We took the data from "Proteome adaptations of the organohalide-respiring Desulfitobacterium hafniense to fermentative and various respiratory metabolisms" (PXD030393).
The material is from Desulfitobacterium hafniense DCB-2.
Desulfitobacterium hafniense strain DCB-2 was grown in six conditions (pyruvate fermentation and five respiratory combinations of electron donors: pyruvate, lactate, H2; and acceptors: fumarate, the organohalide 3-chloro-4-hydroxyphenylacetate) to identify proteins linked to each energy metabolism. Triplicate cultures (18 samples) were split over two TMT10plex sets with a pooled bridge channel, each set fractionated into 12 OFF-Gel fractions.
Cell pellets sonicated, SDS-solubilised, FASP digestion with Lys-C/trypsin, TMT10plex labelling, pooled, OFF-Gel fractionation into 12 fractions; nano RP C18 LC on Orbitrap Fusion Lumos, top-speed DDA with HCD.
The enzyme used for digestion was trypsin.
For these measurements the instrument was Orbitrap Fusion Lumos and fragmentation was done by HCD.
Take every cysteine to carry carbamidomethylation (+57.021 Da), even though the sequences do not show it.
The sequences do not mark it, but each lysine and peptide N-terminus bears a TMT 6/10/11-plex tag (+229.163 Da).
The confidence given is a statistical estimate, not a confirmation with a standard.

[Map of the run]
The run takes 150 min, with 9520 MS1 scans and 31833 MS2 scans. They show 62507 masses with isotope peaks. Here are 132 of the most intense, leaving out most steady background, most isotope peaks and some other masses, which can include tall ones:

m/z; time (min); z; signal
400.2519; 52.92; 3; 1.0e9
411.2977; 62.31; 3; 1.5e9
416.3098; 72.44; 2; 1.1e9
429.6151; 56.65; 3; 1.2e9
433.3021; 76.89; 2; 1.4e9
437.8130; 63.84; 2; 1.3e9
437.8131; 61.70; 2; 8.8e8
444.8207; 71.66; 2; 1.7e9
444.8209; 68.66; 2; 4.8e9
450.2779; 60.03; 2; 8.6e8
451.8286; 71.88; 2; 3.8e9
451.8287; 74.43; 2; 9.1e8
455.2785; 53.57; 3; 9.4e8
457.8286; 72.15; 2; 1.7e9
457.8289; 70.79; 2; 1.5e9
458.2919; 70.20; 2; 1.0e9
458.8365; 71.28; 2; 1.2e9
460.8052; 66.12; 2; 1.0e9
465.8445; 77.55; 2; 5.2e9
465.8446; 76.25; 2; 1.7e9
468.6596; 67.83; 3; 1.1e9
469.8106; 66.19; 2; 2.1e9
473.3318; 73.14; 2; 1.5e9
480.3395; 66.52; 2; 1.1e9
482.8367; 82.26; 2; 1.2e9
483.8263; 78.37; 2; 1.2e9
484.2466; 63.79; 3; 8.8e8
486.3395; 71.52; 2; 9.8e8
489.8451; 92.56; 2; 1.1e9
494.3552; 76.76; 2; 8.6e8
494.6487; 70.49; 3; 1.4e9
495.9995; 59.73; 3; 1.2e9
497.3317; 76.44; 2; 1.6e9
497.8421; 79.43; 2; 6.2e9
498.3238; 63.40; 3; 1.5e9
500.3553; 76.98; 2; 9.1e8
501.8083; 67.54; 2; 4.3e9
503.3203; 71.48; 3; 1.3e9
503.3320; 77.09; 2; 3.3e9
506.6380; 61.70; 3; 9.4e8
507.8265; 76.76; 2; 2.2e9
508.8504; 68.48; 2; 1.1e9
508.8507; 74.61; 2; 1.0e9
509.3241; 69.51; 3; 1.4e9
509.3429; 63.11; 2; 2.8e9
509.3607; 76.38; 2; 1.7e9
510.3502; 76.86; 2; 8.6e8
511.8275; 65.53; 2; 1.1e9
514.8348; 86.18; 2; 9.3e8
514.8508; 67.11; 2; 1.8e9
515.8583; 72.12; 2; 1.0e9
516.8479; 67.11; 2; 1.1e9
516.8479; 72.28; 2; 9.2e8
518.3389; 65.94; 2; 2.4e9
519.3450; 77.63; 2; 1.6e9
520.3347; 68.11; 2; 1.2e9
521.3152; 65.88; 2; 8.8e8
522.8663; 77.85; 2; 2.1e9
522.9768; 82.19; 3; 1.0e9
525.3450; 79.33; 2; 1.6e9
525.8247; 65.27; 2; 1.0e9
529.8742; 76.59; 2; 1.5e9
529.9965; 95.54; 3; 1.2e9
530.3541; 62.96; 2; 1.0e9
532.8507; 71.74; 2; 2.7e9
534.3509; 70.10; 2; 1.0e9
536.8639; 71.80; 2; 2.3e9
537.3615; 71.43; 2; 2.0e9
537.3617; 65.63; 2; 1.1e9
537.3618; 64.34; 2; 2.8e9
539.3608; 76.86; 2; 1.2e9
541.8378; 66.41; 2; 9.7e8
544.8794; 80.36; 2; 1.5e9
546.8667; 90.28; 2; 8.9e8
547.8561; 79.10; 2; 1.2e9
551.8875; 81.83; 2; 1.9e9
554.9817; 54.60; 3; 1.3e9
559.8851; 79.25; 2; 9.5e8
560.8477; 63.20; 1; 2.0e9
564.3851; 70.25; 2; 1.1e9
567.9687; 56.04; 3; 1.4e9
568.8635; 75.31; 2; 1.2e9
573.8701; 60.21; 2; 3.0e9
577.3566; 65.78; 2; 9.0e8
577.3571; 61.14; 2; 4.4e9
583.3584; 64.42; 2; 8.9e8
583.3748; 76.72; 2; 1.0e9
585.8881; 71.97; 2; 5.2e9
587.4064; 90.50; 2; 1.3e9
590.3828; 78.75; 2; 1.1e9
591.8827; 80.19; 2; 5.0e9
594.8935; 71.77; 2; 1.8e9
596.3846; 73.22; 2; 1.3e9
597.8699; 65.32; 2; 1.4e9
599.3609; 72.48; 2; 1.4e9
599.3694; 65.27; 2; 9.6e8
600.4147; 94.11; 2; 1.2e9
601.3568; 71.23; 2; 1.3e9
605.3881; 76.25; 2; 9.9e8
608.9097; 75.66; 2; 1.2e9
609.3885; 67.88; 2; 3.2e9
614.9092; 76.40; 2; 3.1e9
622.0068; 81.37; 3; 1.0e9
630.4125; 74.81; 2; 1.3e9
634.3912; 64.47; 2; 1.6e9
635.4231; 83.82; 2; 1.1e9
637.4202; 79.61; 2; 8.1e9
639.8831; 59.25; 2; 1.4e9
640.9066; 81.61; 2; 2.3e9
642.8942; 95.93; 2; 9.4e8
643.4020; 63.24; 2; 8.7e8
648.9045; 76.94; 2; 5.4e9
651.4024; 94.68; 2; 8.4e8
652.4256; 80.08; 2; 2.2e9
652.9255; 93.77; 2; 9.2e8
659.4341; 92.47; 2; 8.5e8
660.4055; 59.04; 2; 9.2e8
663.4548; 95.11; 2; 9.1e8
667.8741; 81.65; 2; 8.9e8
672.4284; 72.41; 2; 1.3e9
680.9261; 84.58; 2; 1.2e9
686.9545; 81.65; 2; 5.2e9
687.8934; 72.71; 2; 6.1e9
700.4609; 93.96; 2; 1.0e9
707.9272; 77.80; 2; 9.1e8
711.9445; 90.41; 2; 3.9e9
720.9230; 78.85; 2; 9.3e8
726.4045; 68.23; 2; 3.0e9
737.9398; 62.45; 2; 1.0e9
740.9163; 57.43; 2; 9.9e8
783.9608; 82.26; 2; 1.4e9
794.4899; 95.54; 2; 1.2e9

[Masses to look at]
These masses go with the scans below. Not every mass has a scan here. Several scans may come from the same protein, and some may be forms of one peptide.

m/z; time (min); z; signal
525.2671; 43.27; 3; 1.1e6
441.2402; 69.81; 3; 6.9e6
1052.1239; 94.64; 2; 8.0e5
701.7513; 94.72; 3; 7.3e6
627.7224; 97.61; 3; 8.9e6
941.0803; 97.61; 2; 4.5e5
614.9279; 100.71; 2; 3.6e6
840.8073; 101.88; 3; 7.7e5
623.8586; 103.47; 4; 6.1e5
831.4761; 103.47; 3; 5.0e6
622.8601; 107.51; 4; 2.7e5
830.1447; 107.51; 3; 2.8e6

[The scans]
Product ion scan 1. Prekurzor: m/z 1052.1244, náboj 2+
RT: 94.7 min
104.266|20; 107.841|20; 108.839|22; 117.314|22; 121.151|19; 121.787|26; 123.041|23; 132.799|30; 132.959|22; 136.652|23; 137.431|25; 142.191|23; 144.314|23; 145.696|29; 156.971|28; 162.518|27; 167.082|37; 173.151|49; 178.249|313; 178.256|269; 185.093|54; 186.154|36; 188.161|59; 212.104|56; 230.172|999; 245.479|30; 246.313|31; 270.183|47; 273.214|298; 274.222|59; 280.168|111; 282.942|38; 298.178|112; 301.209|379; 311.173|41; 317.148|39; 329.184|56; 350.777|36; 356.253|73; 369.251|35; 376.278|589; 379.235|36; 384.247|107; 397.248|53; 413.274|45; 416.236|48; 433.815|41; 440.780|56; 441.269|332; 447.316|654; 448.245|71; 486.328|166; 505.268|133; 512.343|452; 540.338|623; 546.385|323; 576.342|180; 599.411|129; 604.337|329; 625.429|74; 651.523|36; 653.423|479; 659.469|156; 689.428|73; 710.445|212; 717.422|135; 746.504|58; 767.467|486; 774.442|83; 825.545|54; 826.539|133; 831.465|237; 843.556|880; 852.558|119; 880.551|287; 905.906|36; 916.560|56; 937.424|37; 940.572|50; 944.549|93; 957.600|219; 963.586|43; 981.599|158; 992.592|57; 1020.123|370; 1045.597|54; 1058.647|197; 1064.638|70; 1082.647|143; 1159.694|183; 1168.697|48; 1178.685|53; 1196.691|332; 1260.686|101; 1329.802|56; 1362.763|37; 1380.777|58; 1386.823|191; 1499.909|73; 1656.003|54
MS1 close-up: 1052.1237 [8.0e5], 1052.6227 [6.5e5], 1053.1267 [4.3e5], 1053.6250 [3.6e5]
Call: AM[+15.9949]GVIGGITTNPSLVAK, 99%
Source protein: Probable transaldolase (tal, B8FZ81)
Labelled peaks: y1 (376.278); y2 (447.316); y3 (546.385); y4 (659.469); y5 (746.504); y6 (843.556); y7 (957.600); y8 (1058.647); y9 (1159.694); y11 (1329.802); y12 (1386.823); y13 (1499.909); y15 (1656.003); b1 (301.209); b2 (448.245); b3 (505.268); b4 (604.337); b5 (717.422); b6 (774.442); b7 (831.465); b8 (944.549); b9 (1045.597); b11 (1260.686); y6-H2O (825.545); y7-NH3 (940.572); b2-CH4SO (384.247); b3-CH4SO (441.269); b4-CH4SO (540.338); b5-CH4SO (653.423); b6-CH4SO (710.445); b7-CH4SO (767.467); b8-CH4SO (880.551); b9-CH4SO (981.599); b10-CH4SO (1082.647); b11-CH4SO (1196.691); b13-CH4SO (1380.777); a1 (273.214); a4 (576.342); a5 (689.428); a8 (916.560); precursor-CH4SO^2+ (1020.123); int(PS-H2O) (167.082); int(PS) (185.093); int(NP) (212.104); int(GVI) (270.183); int(PSL-H2O) (280.168); int(PSL) (298.178); int(TTN) (317.148); int(GGIT) (329.184); int(PSLV) (397.248); tag ion (230.172)

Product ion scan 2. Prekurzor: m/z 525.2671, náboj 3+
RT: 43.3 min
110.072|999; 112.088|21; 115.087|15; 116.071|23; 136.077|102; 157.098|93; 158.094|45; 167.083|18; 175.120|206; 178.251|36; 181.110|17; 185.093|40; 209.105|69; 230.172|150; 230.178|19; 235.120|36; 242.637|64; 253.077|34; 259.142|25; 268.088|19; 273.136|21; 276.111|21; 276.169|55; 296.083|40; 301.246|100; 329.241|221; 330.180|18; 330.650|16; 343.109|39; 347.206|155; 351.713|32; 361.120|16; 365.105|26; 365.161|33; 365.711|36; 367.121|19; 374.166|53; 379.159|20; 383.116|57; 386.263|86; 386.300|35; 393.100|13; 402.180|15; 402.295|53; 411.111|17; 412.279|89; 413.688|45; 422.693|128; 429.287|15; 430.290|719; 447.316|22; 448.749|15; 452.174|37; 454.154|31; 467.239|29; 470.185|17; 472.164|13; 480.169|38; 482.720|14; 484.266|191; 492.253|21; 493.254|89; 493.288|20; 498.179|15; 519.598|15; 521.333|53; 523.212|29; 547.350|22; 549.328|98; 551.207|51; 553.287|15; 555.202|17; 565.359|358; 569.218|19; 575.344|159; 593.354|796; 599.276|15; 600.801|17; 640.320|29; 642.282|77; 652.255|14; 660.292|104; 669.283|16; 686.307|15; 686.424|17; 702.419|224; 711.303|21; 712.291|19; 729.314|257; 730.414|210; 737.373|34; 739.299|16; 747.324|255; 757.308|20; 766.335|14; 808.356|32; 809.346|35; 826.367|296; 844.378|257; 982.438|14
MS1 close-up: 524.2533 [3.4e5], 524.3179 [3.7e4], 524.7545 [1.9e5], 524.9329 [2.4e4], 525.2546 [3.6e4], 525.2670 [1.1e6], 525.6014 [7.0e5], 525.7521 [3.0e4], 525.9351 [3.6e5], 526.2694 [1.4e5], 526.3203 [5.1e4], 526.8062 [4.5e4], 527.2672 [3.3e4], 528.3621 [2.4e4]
Call: VTYHPSCH[+15.9949]ATR, 65%
Source protein: Cysteine-rich domain-containing protein (Dhaf_3259, B8G1M5), if the peptide is right
Labelled peaks: y1 (175.120); y2 (276.169); y3 (347.206); y5 (660.292); y5^2+ (330.650); y6 (747.324); y6^2+ (374.166); y7 (844.378); y7^2+ (422.693); b1 (329.241); b2 (430.290); b3 (593.354); b4 (730.414); b4^2+ (365.711); y1-NH3 (158.094); y2-NH3 (259.142); y3-NH3 (330.180); y5-H2O (642.282); y6-H2O (729.314); y6-H2O^2+ (365.161); y7-H2O (826.367); y7-H2O^2+ (413.688); b2-H2O (412.279); b3-H2O (575.344); b6-H2O^2+ (448.749); a1 (301.246); a2 (402.295); a3 (565.359); a4 (702.419); int(PS-CO) (157.098); int(PS-H2O) (167.083); int(PS) (185.093); int(HP) (235.120); int(TYH) (402.180); int(SCH[+15.9949]A) (472.164); int(PSCH[+15.9949]) (498.179); int(PSCH[+15.9949]A) (569.218); imm. H (110.072); imm. R-NH3 (112.088); imm. Y (136.077); tag ion (230.172)

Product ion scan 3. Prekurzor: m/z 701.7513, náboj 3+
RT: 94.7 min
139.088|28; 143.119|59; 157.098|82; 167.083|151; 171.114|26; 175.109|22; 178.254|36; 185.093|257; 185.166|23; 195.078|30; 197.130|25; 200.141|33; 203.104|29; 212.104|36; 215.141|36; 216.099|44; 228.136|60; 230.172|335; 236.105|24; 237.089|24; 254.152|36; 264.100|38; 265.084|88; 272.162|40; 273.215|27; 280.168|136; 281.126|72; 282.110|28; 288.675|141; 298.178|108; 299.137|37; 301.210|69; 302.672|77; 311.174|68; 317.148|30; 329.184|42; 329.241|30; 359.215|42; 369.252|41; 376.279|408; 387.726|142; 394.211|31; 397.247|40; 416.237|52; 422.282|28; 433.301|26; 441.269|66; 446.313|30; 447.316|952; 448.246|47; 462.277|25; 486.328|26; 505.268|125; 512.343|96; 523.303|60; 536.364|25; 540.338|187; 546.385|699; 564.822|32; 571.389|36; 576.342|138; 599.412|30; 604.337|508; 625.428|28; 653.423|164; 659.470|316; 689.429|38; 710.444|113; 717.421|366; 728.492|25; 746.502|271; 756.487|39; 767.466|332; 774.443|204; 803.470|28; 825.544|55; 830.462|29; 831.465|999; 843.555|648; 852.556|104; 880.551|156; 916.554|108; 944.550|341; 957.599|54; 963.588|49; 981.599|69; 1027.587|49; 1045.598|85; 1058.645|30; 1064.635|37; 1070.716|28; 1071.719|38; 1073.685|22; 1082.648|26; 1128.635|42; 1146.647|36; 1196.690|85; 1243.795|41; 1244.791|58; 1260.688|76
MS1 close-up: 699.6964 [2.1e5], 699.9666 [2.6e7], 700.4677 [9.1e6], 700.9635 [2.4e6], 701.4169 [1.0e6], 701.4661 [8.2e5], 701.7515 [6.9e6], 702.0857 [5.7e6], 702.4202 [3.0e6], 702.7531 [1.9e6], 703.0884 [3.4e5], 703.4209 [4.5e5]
The same neutral mass as scan 1, at another charge and at about the same time. The peaks in common include scan 1's y1, y2, y3, y4, y5, y6, y7 and y8.
Call: AM[+15.9949]GVIGGITTNPSLVAK, 99%
Source protein: Probable transaldolase (tal, B8FZ81)
Labelled peaks: y1 (376.279); y2 (447.316); y3 (546.385); y4 (659.470); y5 (746.502); y6 (843.555); y6^2+ (422.282); y7 (957.599); y8 (1058.645); b1 (301.210); b2 (448.246); b3 (505.268); b4 (604.337); b5 (717.421); b6 (774.443); b7 (831.465); b8 (944.550); b9 (1045.598); b10 (1146.647); b11 (1260.688); y5-H2O (728.492); y6-H2O (825.544); b3-CH4SO (441.269); b4-CH4SO (540.338); b5-CH4SO (653.423); b6-CH4SO (710.444); b7-CH4SO (767.466); b8-CH4SO (880.551); b9-CH4SO (981.599); b9-H2O (1027.587); b10-CH4SO (1082.648); b10-H2O (1128.635); b11-CH4SO (1196.690); a1 (273.215); a4 (576.342); a5 (689.429); a7 (803.470); a8 (916.554); int(IG-CO) (143.119); int(GV) (157.098); int(PS-H2O) (167.083); int(IG) (171.114); int(TT-CO) (175.109); int(PS) (185.093); int(IT-H2O) (197.130); int(TT) (203.104); int(NP) (212.104); int(IT) (215.141); int(TN) (216.099); int(IGG) (228.136); int(GIT-H2O) (254.152); int(GIT) (272.162); int(PSL-H2O) (280.168); int(NPS-H2O) (281.126); int(PSL) (298.178); int(NPS) (299.137); int(TTN) (317.148); int(GGIT) (329.184); int(PSLV) (397.247); tag ion (230.172)

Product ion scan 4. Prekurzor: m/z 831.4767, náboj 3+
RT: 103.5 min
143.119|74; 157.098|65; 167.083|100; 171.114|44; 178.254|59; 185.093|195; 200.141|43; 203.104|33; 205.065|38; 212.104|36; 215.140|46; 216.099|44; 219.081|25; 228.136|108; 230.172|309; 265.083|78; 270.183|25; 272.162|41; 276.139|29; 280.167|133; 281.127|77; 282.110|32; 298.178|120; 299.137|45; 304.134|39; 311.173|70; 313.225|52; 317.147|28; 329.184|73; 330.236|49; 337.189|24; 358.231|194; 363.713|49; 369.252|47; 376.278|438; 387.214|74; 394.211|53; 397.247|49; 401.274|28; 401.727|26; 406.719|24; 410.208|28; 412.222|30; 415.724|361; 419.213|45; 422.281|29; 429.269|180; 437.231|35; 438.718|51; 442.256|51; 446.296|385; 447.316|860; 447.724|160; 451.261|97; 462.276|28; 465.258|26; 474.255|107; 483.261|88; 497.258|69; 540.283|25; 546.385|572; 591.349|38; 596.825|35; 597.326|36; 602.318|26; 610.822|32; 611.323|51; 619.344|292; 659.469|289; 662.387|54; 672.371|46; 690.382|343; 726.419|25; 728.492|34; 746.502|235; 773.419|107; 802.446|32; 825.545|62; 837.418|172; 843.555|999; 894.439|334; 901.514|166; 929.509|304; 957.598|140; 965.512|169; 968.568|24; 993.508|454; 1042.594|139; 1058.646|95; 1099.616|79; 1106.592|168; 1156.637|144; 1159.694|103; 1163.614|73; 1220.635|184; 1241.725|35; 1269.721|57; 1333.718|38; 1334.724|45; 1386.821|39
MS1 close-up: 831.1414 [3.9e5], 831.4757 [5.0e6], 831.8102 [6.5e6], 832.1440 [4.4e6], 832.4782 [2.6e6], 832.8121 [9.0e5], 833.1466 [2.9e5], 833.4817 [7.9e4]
Relative to scan 1, the neutral mass is about 389.17 Da heavier. Shared peaks include scan 1's y3, y4, y5, y6, y7, y8, y9 and y12. Moved by the same mass: scan 1's b1 to 690.382 (b4 here), b2 to 837.418 (b5 here), b3 to 894.439 (b6 here), b4 to 993.508 (b7 here), b5 to 1106.592 (b8 here).
Call: QAW[+3.9949]AM[+15.9949]GVIGGITTNPSLVAK, 90%
Source protein: Probable transaldolase (tal, B8FZ81)
Labelled peaks: y1 (376.278); y2 (447.316); y3 (546.385); y4 (659.469); y4^2+ (330.236); y5 (746.502); y6 (843.555); y6^2+ (422.281); y7 (957.598); y8 (1058.646); y9 (1159.694); y12 (1386.821); b1 (358.231); b2 (429.269); b3 (619.344); b4 (690.382); b5 (837.418); b6 (894.439); b7 (993.508); b8 (1106.592); b9 (1163.614); b10 (1220.635); b11 (1333.718); y5-H2O (728.492); y6-H2O (825.545); b3-NH3 (602.318); b4-H2O (672.371); b5-CH4SO (773.419); b7-CH4SO (929.509); b8-CH4SO (1042.594); b9-CH4SO (1099.616); b10-CH4SO (1156.637); b11-CH4SO (1269.721); a2 (401.274); a3 (591.349); a4 (662.387); a7 (965.512); int(IG-CO) (143.119); int(GV) (157.098); int(PS-H2O) (167.083); int(IG) (171.114); int(PS) (185.093); int(TT) (203.104); int(M[+15.9949]G) (205.065); int(NP) (212.104); int(IT) (215.140); int(TN) (216.099); int(AM[+15.9949]) (219.081); int(IGG) (228.136); int(GVI) (270.183); int(GIT) (272.162); int(PSL-H2O) (280.167); int(NPS-H2O) (281.127); int(PSL) (298.178); int(NPS) (299.137); int(M[+15.9949]GV) (304.134); int(TTN) (317.147); int(GGIT) (329.184); int(PSLV) (397.247); int(NPSL) (412.222); tag ion (230.172); b11 isotope (1334.724)

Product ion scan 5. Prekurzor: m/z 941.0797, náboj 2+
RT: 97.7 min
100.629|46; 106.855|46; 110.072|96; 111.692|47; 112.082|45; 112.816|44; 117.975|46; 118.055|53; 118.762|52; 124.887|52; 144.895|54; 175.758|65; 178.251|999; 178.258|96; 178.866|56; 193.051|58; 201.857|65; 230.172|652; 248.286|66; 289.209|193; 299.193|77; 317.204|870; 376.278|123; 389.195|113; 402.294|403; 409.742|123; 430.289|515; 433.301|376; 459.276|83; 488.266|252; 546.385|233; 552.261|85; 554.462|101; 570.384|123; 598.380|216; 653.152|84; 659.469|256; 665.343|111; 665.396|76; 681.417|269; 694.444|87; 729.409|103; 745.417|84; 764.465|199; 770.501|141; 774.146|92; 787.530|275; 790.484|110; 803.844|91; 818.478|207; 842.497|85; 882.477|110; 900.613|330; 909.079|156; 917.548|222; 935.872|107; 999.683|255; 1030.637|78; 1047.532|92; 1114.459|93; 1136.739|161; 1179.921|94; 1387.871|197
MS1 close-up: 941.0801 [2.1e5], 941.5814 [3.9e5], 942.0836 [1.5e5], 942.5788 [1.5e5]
Call: SIPAM[+15.9949]HVIQLLGK, 99%
Source protein: Cysteine-rich domain-containing protein (Dhaf_3259, B8G1M5)
Labelled peaks: y1 (376.278); y2 (433.301); y3 (546.385); y4 (659.469); y5 (787.530); y6 (900.613); y7 (999.683); y8 (1136.739); b1 (317.204); b2 (430.289); b4 (598.380); b5 (745.417); b6 (882.477); y5-NH3 (770.501); y11-CH4SO (1387.871); b5-CH4SO (681.417); b6-CH4SO (818.478); b7-CH4SO (917.548); b8-CH4SO (1030.637); a1 (289.209); a2 (402.294); a4 (570.384); precursor-CH4SO^2+ (909.079); int(PAM[+15.9949]HV) (552.261); imm. H (110.072); tag ion (230.172)

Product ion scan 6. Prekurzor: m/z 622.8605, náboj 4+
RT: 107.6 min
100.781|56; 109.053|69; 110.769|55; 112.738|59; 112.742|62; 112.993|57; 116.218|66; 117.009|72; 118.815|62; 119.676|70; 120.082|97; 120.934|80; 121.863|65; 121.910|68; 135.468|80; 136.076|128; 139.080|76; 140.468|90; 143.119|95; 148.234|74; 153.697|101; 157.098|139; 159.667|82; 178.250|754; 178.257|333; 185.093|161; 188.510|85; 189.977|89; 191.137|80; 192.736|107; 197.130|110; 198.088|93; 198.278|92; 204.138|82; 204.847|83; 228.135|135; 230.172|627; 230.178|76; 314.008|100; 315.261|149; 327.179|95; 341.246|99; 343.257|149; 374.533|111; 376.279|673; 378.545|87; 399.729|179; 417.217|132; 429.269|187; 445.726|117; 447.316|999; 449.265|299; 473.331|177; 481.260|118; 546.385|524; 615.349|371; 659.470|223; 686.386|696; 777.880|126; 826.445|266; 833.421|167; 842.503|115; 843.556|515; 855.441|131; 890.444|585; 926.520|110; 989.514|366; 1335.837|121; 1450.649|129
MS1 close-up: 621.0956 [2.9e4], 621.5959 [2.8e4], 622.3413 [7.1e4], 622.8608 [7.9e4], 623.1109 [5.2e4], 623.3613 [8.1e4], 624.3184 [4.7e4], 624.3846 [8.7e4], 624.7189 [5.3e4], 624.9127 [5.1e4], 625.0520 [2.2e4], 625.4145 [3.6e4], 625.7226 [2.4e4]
Compared with scan 4, the neutral mass is about 4.00 Da lighter. Shared peaks include scan 4's b2, y1, y2, y3, y4 and y6. Moved by the same mass: scan 4's b3 to 615.349, b4 to 686.386, b5 to 833.421, b6 to 890.444, b7 to 989.514.
Call: QAWAM[+15.9949]GVIGGITTNPSLVAK, 99%
Source protein: Probable transaldolase (tal, B8FZ81)
Labelled peaks: y1 (376.279); y2 (447.316); y3 (546.385); y4 (659.470); y6 (843.556); b2 (429.269); b3 (615.349); b4 (686.386); b5 (833.421); b6 (890.444); b7 (989.514); b6-CH4SO (826.445); int(GV) (157.098); int(PS) (185.093); int(IGG) (228.135); int(M[+15.9949]GVI) (417.217); tag ion (230.172)

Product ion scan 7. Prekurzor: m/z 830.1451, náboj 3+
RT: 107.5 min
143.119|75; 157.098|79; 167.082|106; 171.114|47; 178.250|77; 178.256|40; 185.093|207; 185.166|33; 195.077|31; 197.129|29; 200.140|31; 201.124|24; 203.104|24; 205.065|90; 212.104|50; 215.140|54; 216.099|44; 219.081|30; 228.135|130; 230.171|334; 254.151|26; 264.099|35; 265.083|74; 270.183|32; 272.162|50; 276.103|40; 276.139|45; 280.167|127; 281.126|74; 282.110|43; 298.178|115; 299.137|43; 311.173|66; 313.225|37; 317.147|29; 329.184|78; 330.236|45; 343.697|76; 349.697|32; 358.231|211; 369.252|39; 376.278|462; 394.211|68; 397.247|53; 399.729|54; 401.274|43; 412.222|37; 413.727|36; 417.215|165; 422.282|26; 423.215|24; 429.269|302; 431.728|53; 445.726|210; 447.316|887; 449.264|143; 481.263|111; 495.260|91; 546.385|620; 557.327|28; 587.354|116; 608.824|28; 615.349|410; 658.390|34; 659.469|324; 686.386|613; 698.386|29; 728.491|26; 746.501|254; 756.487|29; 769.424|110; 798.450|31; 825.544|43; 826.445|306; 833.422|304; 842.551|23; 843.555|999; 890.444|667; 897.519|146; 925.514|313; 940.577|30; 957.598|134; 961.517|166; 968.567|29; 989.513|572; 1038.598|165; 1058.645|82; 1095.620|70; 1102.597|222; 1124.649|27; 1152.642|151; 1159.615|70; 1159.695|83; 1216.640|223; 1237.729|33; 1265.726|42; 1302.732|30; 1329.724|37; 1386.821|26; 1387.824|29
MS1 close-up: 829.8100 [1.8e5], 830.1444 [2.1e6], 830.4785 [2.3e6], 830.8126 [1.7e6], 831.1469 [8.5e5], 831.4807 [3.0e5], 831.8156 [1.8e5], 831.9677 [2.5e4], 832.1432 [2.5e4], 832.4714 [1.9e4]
Same neutral mass as scan 6, in a different charge state and at about the same time. Shared peaks include scan 6's b5, b6, b7, y1, y2, y3, y4 and y6.
Call: QAWAM[+15.9949]GVIGGITTNPSLVAK, 99%
Source protein: Probable transaldolase (tal, B8FZ81)
Labelled peaks: y1 (376.278); y2 (447.316); y3 (546.385); y4 (659.469); y4^2+ (330.236); y5 (746.501); y6 (843.555); y6^2+ (422.282); y7 (957.598); y8 (1058.645); y9 (1159.695); y12 (1386.821); b1 (358.231); b2 (429.269); b3 (615.349); b4 (686.386); b5 (833.422); b6 (890.444); b7 (989.513); b8 (1102.597); b9 (1159.615); b10 (1216.640); b11 (1329.724); y5-H2O (728.491); y6-H2O (825.544); y7-NH3 (940.577); b5-CH4SO (769.424); b6-CH4SO (826.445); b7-CH4SO (925.514); b8-CH4SO (1038.598); b9-CH4SO (1095.620); b10-CH4SO (1152.642); b11-CH4SO (1265.726); a2 (401.274); a3 (587.354); a4 (658.390); a7 (961.517); int(IG-CO) (143.119); int(GV) (157.098); int(PS-H2O) (167.082); int(IG) (171.114); int(PS) (185.093); int(IT-H2O) (197.129); int(SL) (201.124); int(TT) (203.104); int(M[+15.9949]G) (205.065); int(NP) (212.104); int(IT) (215.140); int(TN) (216.099); int(AM[+15.9949]) (219.081); int(IGG) (228.135); int(GIT-H2O) (254.151); int(GVI) (270.183); int(GIT) (272.162); int(AM[+15.9949]G) (276.103); int(PSL-H2O) (280.167); int(NPS-H2O) (281.126); int(PSL) (298.178); int(NPS) (299.137); int(TTN) (317.147); int(GGIT) (329.184); int(PSLV) (397.247); int(NPSL) (412.222); tag ion (230.171); y12 isotope (1387.824)

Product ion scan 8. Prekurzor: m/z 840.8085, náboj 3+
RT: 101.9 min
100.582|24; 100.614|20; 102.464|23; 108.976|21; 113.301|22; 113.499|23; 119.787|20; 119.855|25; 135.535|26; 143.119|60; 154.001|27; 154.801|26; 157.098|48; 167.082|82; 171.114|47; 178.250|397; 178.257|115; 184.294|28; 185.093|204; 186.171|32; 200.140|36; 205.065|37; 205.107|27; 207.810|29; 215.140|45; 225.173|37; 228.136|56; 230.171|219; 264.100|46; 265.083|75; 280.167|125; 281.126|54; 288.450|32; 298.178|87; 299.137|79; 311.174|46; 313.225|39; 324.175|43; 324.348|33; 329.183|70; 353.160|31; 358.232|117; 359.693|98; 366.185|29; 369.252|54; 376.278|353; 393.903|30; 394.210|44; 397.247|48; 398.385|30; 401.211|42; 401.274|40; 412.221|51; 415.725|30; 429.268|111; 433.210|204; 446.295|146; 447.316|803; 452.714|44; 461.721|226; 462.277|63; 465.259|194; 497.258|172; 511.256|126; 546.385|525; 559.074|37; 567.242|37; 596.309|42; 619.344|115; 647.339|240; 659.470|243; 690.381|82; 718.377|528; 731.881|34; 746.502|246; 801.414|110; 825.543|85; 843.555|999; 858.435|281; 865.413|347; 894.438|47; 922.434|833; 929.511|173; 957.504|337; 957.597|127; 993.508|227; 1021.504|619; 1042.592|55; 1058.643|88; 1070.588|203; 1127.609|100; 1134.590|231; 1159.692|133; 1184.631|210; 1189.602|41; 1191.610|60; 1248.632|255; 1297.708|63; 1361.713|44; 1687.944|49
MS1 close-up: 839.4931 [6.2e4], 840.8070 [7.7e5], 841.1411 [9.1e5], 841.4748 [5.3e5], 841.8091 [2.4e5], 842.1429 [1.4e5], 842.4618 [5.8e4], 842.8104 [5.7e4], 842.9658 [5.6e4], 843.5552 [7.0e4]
Relative to scan 7, this peptide measures about 31.99 Da heavier. Shared peaks include that scan's y2, y3, y4, y5, y6, y7, y8 and y9. Shifted by that mass: that scan's b3 to 647.339, b4 to 718.377, b5 to 865.413, b6 to 922.434, b7 to 1021.504.
Call: QAW[+31.9898]AM[+15.9949]GVIGGITTNPSLVAK, 90%
Source protein: Probable transaldolase (tal, B8FZ81)
Labelled peaks: y1 (376.278); y2 (447.316); y3 (546.385); y4 (659.470); y5 (746.502); y6 (843.555); y7 (957.597); y8 (1058.643); y9 (1159.692); b1 (358.232); b2 (429.268); b3 (647.339); b4 (718.377); b5 (865.413); b6 (922.434); b7 (1021.504); b8 (1134.590); b9 (1191.610); b10 (1248.632); b11 (1361.713); y6-H2O (825.543); b5-CH4SO (801.414); b6-CH4SO (858.435); b7-CH4SO (957.504); b8-CH4SO (1070.588); b9-CH4SO (1127.609); b10-CH4SO (1184.631); a2 (401.274); a3 (619.344); a4 (690.381); a6 (894.438); a7 (993.508); int(IG-CO) (143.119); int(GV) (157.098); int(PS-H2O) (167.082); int(IG) (171.114); int(PS) (185.093); int(M[+15.9949]G) (205.065); int(IT) (215.140); int(IGG) (228.136); int(PSL-H2O) (280.167); int(NPS-H2O) (281.126); int(PSL) (298.178); int(NPS) (299.137); int(GGIT) (329.183); int(PSLV) (397.247); int(NPSL) (412.221); tag ion (230.171)

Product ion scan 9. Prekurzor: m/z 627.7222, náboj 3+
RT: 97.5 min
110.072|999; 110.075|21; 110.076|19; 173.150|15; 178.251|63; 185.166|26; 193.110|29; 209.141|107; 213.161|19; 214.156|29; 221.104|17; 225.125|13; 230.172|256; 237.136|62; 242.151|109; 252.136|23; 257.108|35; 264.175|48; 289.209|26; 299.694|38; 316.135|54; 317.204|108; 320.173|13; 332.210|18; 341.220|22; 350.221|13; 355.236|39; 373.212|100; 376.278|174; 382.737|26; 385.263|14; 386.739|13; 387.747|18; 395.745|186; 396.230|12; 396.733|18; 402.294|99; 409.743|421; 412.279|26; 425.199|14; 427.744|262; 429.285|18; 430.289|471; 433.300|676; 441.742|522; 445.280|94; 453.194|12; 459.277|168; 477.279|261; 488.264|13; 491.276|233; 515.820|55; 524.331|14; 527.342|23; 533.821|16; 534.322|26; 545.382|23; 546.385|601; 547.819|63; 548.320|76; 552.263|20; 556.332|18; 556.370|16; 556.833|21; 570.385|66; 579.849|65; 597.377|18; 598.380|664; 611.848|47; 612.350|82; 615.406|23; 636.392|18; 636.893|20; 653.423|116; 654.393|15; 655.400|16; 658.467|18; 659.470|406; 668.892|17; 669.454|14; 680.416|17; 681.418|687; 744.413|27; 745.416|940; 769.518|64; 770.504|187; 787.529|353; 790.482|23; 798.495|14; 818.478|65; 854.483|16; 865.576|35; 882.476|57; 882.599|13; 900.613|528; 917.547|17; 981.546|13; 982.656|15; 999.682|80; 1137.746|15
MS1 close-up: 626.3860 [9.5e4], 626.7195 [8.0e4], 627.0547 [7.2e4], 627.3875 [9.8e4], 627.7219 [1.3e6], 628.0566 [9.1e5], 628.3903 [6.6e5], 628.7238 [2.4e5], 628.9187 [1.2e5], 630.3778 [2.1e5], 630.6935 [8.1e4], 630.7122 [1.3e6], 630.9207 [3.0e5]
The same neutral mass as scan 5, in a different charge state and at about the same time. The peaks in common include that scan's b6, y1, y2, y3, y4, y5, y6 and y7.
Call: SIPAM[+15.9949]HVIQLLGK, 99%
Source protein: Cysteine-rich domain-containing protein (Dhaf_3259, B8G1M5)
Labelled peaks: y1 (376.278); y2 (433.300); y3 (546.385); y4 (659.470); y5 (787.529); y6 (900.613); y7 (999.682); b1 (317.204); b2 (430.289); b3 (527.342); b4 (598.380); b5 (745.416); b6 (882.476); b6^2+ (441.742); b7 (981.546); b7^2+ (491.276); b8^2+ (547.819); b9^2+ (611.848); y5-NH3 (770.504); y7-NH3 (982.656); b2-H2O (412.279); b5-CH4SO (681.418); b6-CH4SO (818.478); b7-CH4SO (917.547); a1 (289.209); a2 (402.294); a4 (570.385); a6 (854.483); int(VI-CO) (185.166); int(HV-CO) (209.141); int(VI) (213.161); int(IQ-CO) (214.156); int(HV) (237.136); int(IQ) (242.151); int(PAM[+15.9949]) (316.135); int(VIQ) (341.220); int(HVI) (350.221); int(IQL) (355.236); int(PAM[+15.9949]H) (453.194); int(PAM[+15.9949]HV) (552.263); imm. H (110.072); tag ion (230.172); b8^2+ isotope (548.320)

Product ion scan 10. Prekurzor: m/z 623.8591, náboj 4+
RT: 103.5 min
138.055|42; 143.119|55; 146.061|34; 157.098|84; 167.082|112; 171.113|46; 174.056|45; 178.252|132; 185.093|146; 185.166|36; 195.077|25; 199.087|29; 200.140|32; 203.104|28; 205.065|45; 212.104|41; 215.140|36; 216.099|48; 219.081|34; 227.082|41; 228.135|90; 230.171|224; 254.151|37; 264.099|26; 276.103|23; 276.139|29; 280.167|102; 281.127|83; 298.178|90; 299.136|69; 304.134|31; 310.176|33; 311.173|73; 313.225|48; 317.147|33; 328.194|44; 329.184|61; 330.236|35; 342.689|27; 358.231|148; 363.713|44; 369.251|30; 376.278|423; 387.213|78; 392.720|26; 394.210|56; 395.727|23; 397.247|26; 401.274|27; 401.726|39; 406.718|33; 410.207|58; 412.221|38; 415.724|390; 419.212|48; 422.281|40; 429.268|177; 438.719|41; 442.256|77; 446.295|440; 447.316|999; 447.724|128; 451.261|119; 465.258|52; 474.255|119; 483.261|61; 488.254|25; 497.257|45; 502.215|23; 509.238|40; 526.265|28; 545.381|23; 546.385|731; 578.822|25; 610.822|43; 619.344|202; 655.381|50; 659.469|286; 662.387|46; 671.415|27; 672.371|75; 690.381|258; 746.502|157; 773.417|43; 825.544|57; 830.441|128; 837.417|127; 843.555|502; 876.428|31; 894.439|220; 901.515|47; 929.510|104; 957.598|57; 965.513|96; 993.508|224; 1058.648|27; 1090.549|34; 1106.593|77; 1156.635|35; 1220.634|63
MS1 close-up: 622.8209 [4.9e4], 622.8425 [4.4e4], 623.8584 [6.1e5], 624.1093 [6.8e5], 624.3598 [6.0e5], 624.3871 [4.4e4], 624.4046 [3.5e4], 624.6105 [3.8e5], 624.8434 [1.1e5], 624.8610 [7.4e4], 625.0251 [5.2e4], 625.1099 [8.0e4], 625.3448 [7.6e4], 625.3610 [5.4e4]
Same neutral mass as scan 4, at another charge and at about the same time. Recurring here: that scan's y3, y4, y4^2+, y5, y6, y6^2+, y7 and y8.
Call: QAW[+3.9949]AM[+15.9949]GVIGGITTNPSLVAK, 90%
Source protein: Probable transaldolase (tal, B8FZ81)
Labelled peaks: y1 (376.278); y2 (447.316); y3 (546.385); y4 (659.469); y4^2+ (330.236); y5 (746.502); y6 (843.555); y6^2+ (422.281); y7 (957.598); y8 (1058.648); b1 (358.231); b2 (429.268); b3 (619.344); b4 (690.381); b5 (837.417); b6 (894.439); b7 (993.508); b8 (1106.593); b10 (1220.634); y6-H2O (825.544); b4-H2O (672.371); b5-CH4SO (773.417); b6-CH4SO (830.441); b6-H2O (876.428); b7-CH4SO (929.510); b10-CH4SO (1156.635); a2 (401.274); a4 (662.387); a7 (965.513); int(IG-CO) (143.119); int(GV) (157.098); int(PS-H2O) (167.082); int(IG) (171.113); int(PS) (185.093); int(TT) (203.104); int(M[+15.9949]G) (205.065); int(NP) (212.104); int(IT) (215.140); int(TN) (216.099); int(AM[+15.9949]) (219.081); int(IGG) (228.135); int(AM[+15.9949]G) (276.103); int(PSL-H2O) (280.167); int(NPS-H2O) (281.127); int(PSL) (298.178); int(NPS) (299.136); int(M[+15.9949]GV) (304.134); int(TTN) (317.147); int(GGIT) (329.184); int(PSLV) (397.247); int(NPSL) (412.221); tag ion (230.171)

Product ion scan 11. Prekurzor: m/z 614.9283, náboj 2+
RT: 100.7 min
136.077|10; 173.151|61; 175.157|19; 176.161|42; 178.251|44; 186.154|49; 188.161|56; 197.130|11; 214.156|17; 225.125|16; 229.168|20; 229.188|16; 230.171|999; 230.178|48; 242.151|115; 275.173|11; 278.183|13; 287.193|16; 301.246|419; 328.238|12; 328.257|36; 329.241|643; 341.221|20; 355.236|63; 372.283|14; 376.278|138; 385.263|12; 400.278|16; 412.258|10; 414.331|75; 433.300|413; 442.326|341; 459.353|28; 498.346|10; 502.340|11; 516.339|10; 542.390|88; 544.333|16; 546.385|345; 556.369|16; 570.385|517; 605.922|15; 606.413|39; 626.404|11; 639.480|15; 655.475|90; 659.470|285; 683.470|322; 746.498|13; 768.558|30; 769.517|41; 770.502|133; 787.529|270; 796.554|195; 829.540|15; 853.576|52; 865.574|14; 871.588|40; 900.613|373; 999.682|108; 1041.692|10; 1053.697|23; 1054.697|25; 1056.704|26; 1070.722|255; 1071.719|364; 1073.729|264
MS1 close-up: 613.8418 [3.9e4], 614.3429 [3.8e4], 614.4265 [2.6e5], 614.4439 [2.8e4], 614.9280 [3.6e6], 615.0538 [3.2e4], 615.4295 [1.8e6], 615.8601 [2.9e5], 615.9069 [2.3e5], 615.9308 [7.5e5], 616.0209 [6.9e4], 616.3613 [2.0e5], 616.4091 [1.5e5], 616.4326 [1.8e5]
Against scan 9, the neutral mass is about 652.30 Da lighter. The peaks in common include that scan's y1, y2, y3, y4, y5 and y6. Moved by the same mass: that scan's b7 to 329.241 (b1 here).
Call: VIQLLGK, 99%
Source protein: Cysteine-rich domain-containing protein (Dhaf_3259, B8G1M5)
Labelled peaks: y1 (376.278); y2 (433.300); y3 (546.385); y4 (659.470); y5 (787.529); y6 (900.613); b1 (329.241); b2 (442.326); b3 (570.385); b4 (683.470); b5 (796.554); b6 (853.576); y5-NH3 (770.502); a1 (301.246); a2 (414.331); a3 (542.390); a4 (655.475); a5 (768.558); precursor-H2O^2+ (605.922); precursor-NH3^2+ (606.413); int(IQ-CO) (214.156); int(IQ) (242.151); int(IQL) (355.236); int(QLLG) (412.258); tag ion (230.171)

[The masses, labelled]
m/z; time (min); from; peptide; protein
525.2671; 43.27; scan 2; VTYHPSCH[+15.9949]ATR (uncertain); Cysteine-rich domain-containing protein (B8G1M5), if the peptide is right
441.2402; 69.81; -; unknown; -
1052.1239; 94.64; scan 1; AM[+15.9949]GVIGGITTNPSLVAK; tal
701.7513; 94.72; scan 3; AM[+15.9949]GVIGGITTNPSLVAK; tal
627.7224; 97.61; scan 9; SIPAM[+15.9949]HVIQLLGK; Cysteine-rich domain-containing protein (B8G1M5)
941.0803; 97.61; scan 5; SIPAM[+15.9949]HVIQLLGK; Cysteine-rich domain-containing protein (B8G1M5)
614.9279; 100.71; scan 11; VIQLLGK; Cysteine-rich domain-containing protein (B8G1M5)
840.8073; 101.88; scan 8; QAW[+31.9898]AM[+15.9949]GVIGGITTNPSLVAK; tal
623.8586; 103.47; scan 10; QAW[+3.9949]AM[+15.9949]GVIGGITTNPSLVAK; tal
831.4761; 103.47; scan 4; QAW[+3.9949]AM[+15.9949]GVIGGITTNPSLVAK; tal
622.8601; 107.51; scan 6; QAWAM[+15.9949]GVIGGITTNPSLVAK; tal
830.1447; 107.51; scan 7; QAWAM[+15.9949]GVIGGITTNPSLVAK; tal

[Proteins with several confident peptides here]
- Scans 1, 3, 4, 6, 7, 8 and 10: 2 peptides of Probable transaldolase (tal, B8FZ81). These scans cover residues 15-34 of its 213 residues.
- Scans 5, 9 and 11: 2 peptides of Cysteine-rich domain-containing protein (Dhaf_3259, B8G1M5). These scans cover residues 226-238 of its 240 residues. Scan 2 may belong here too.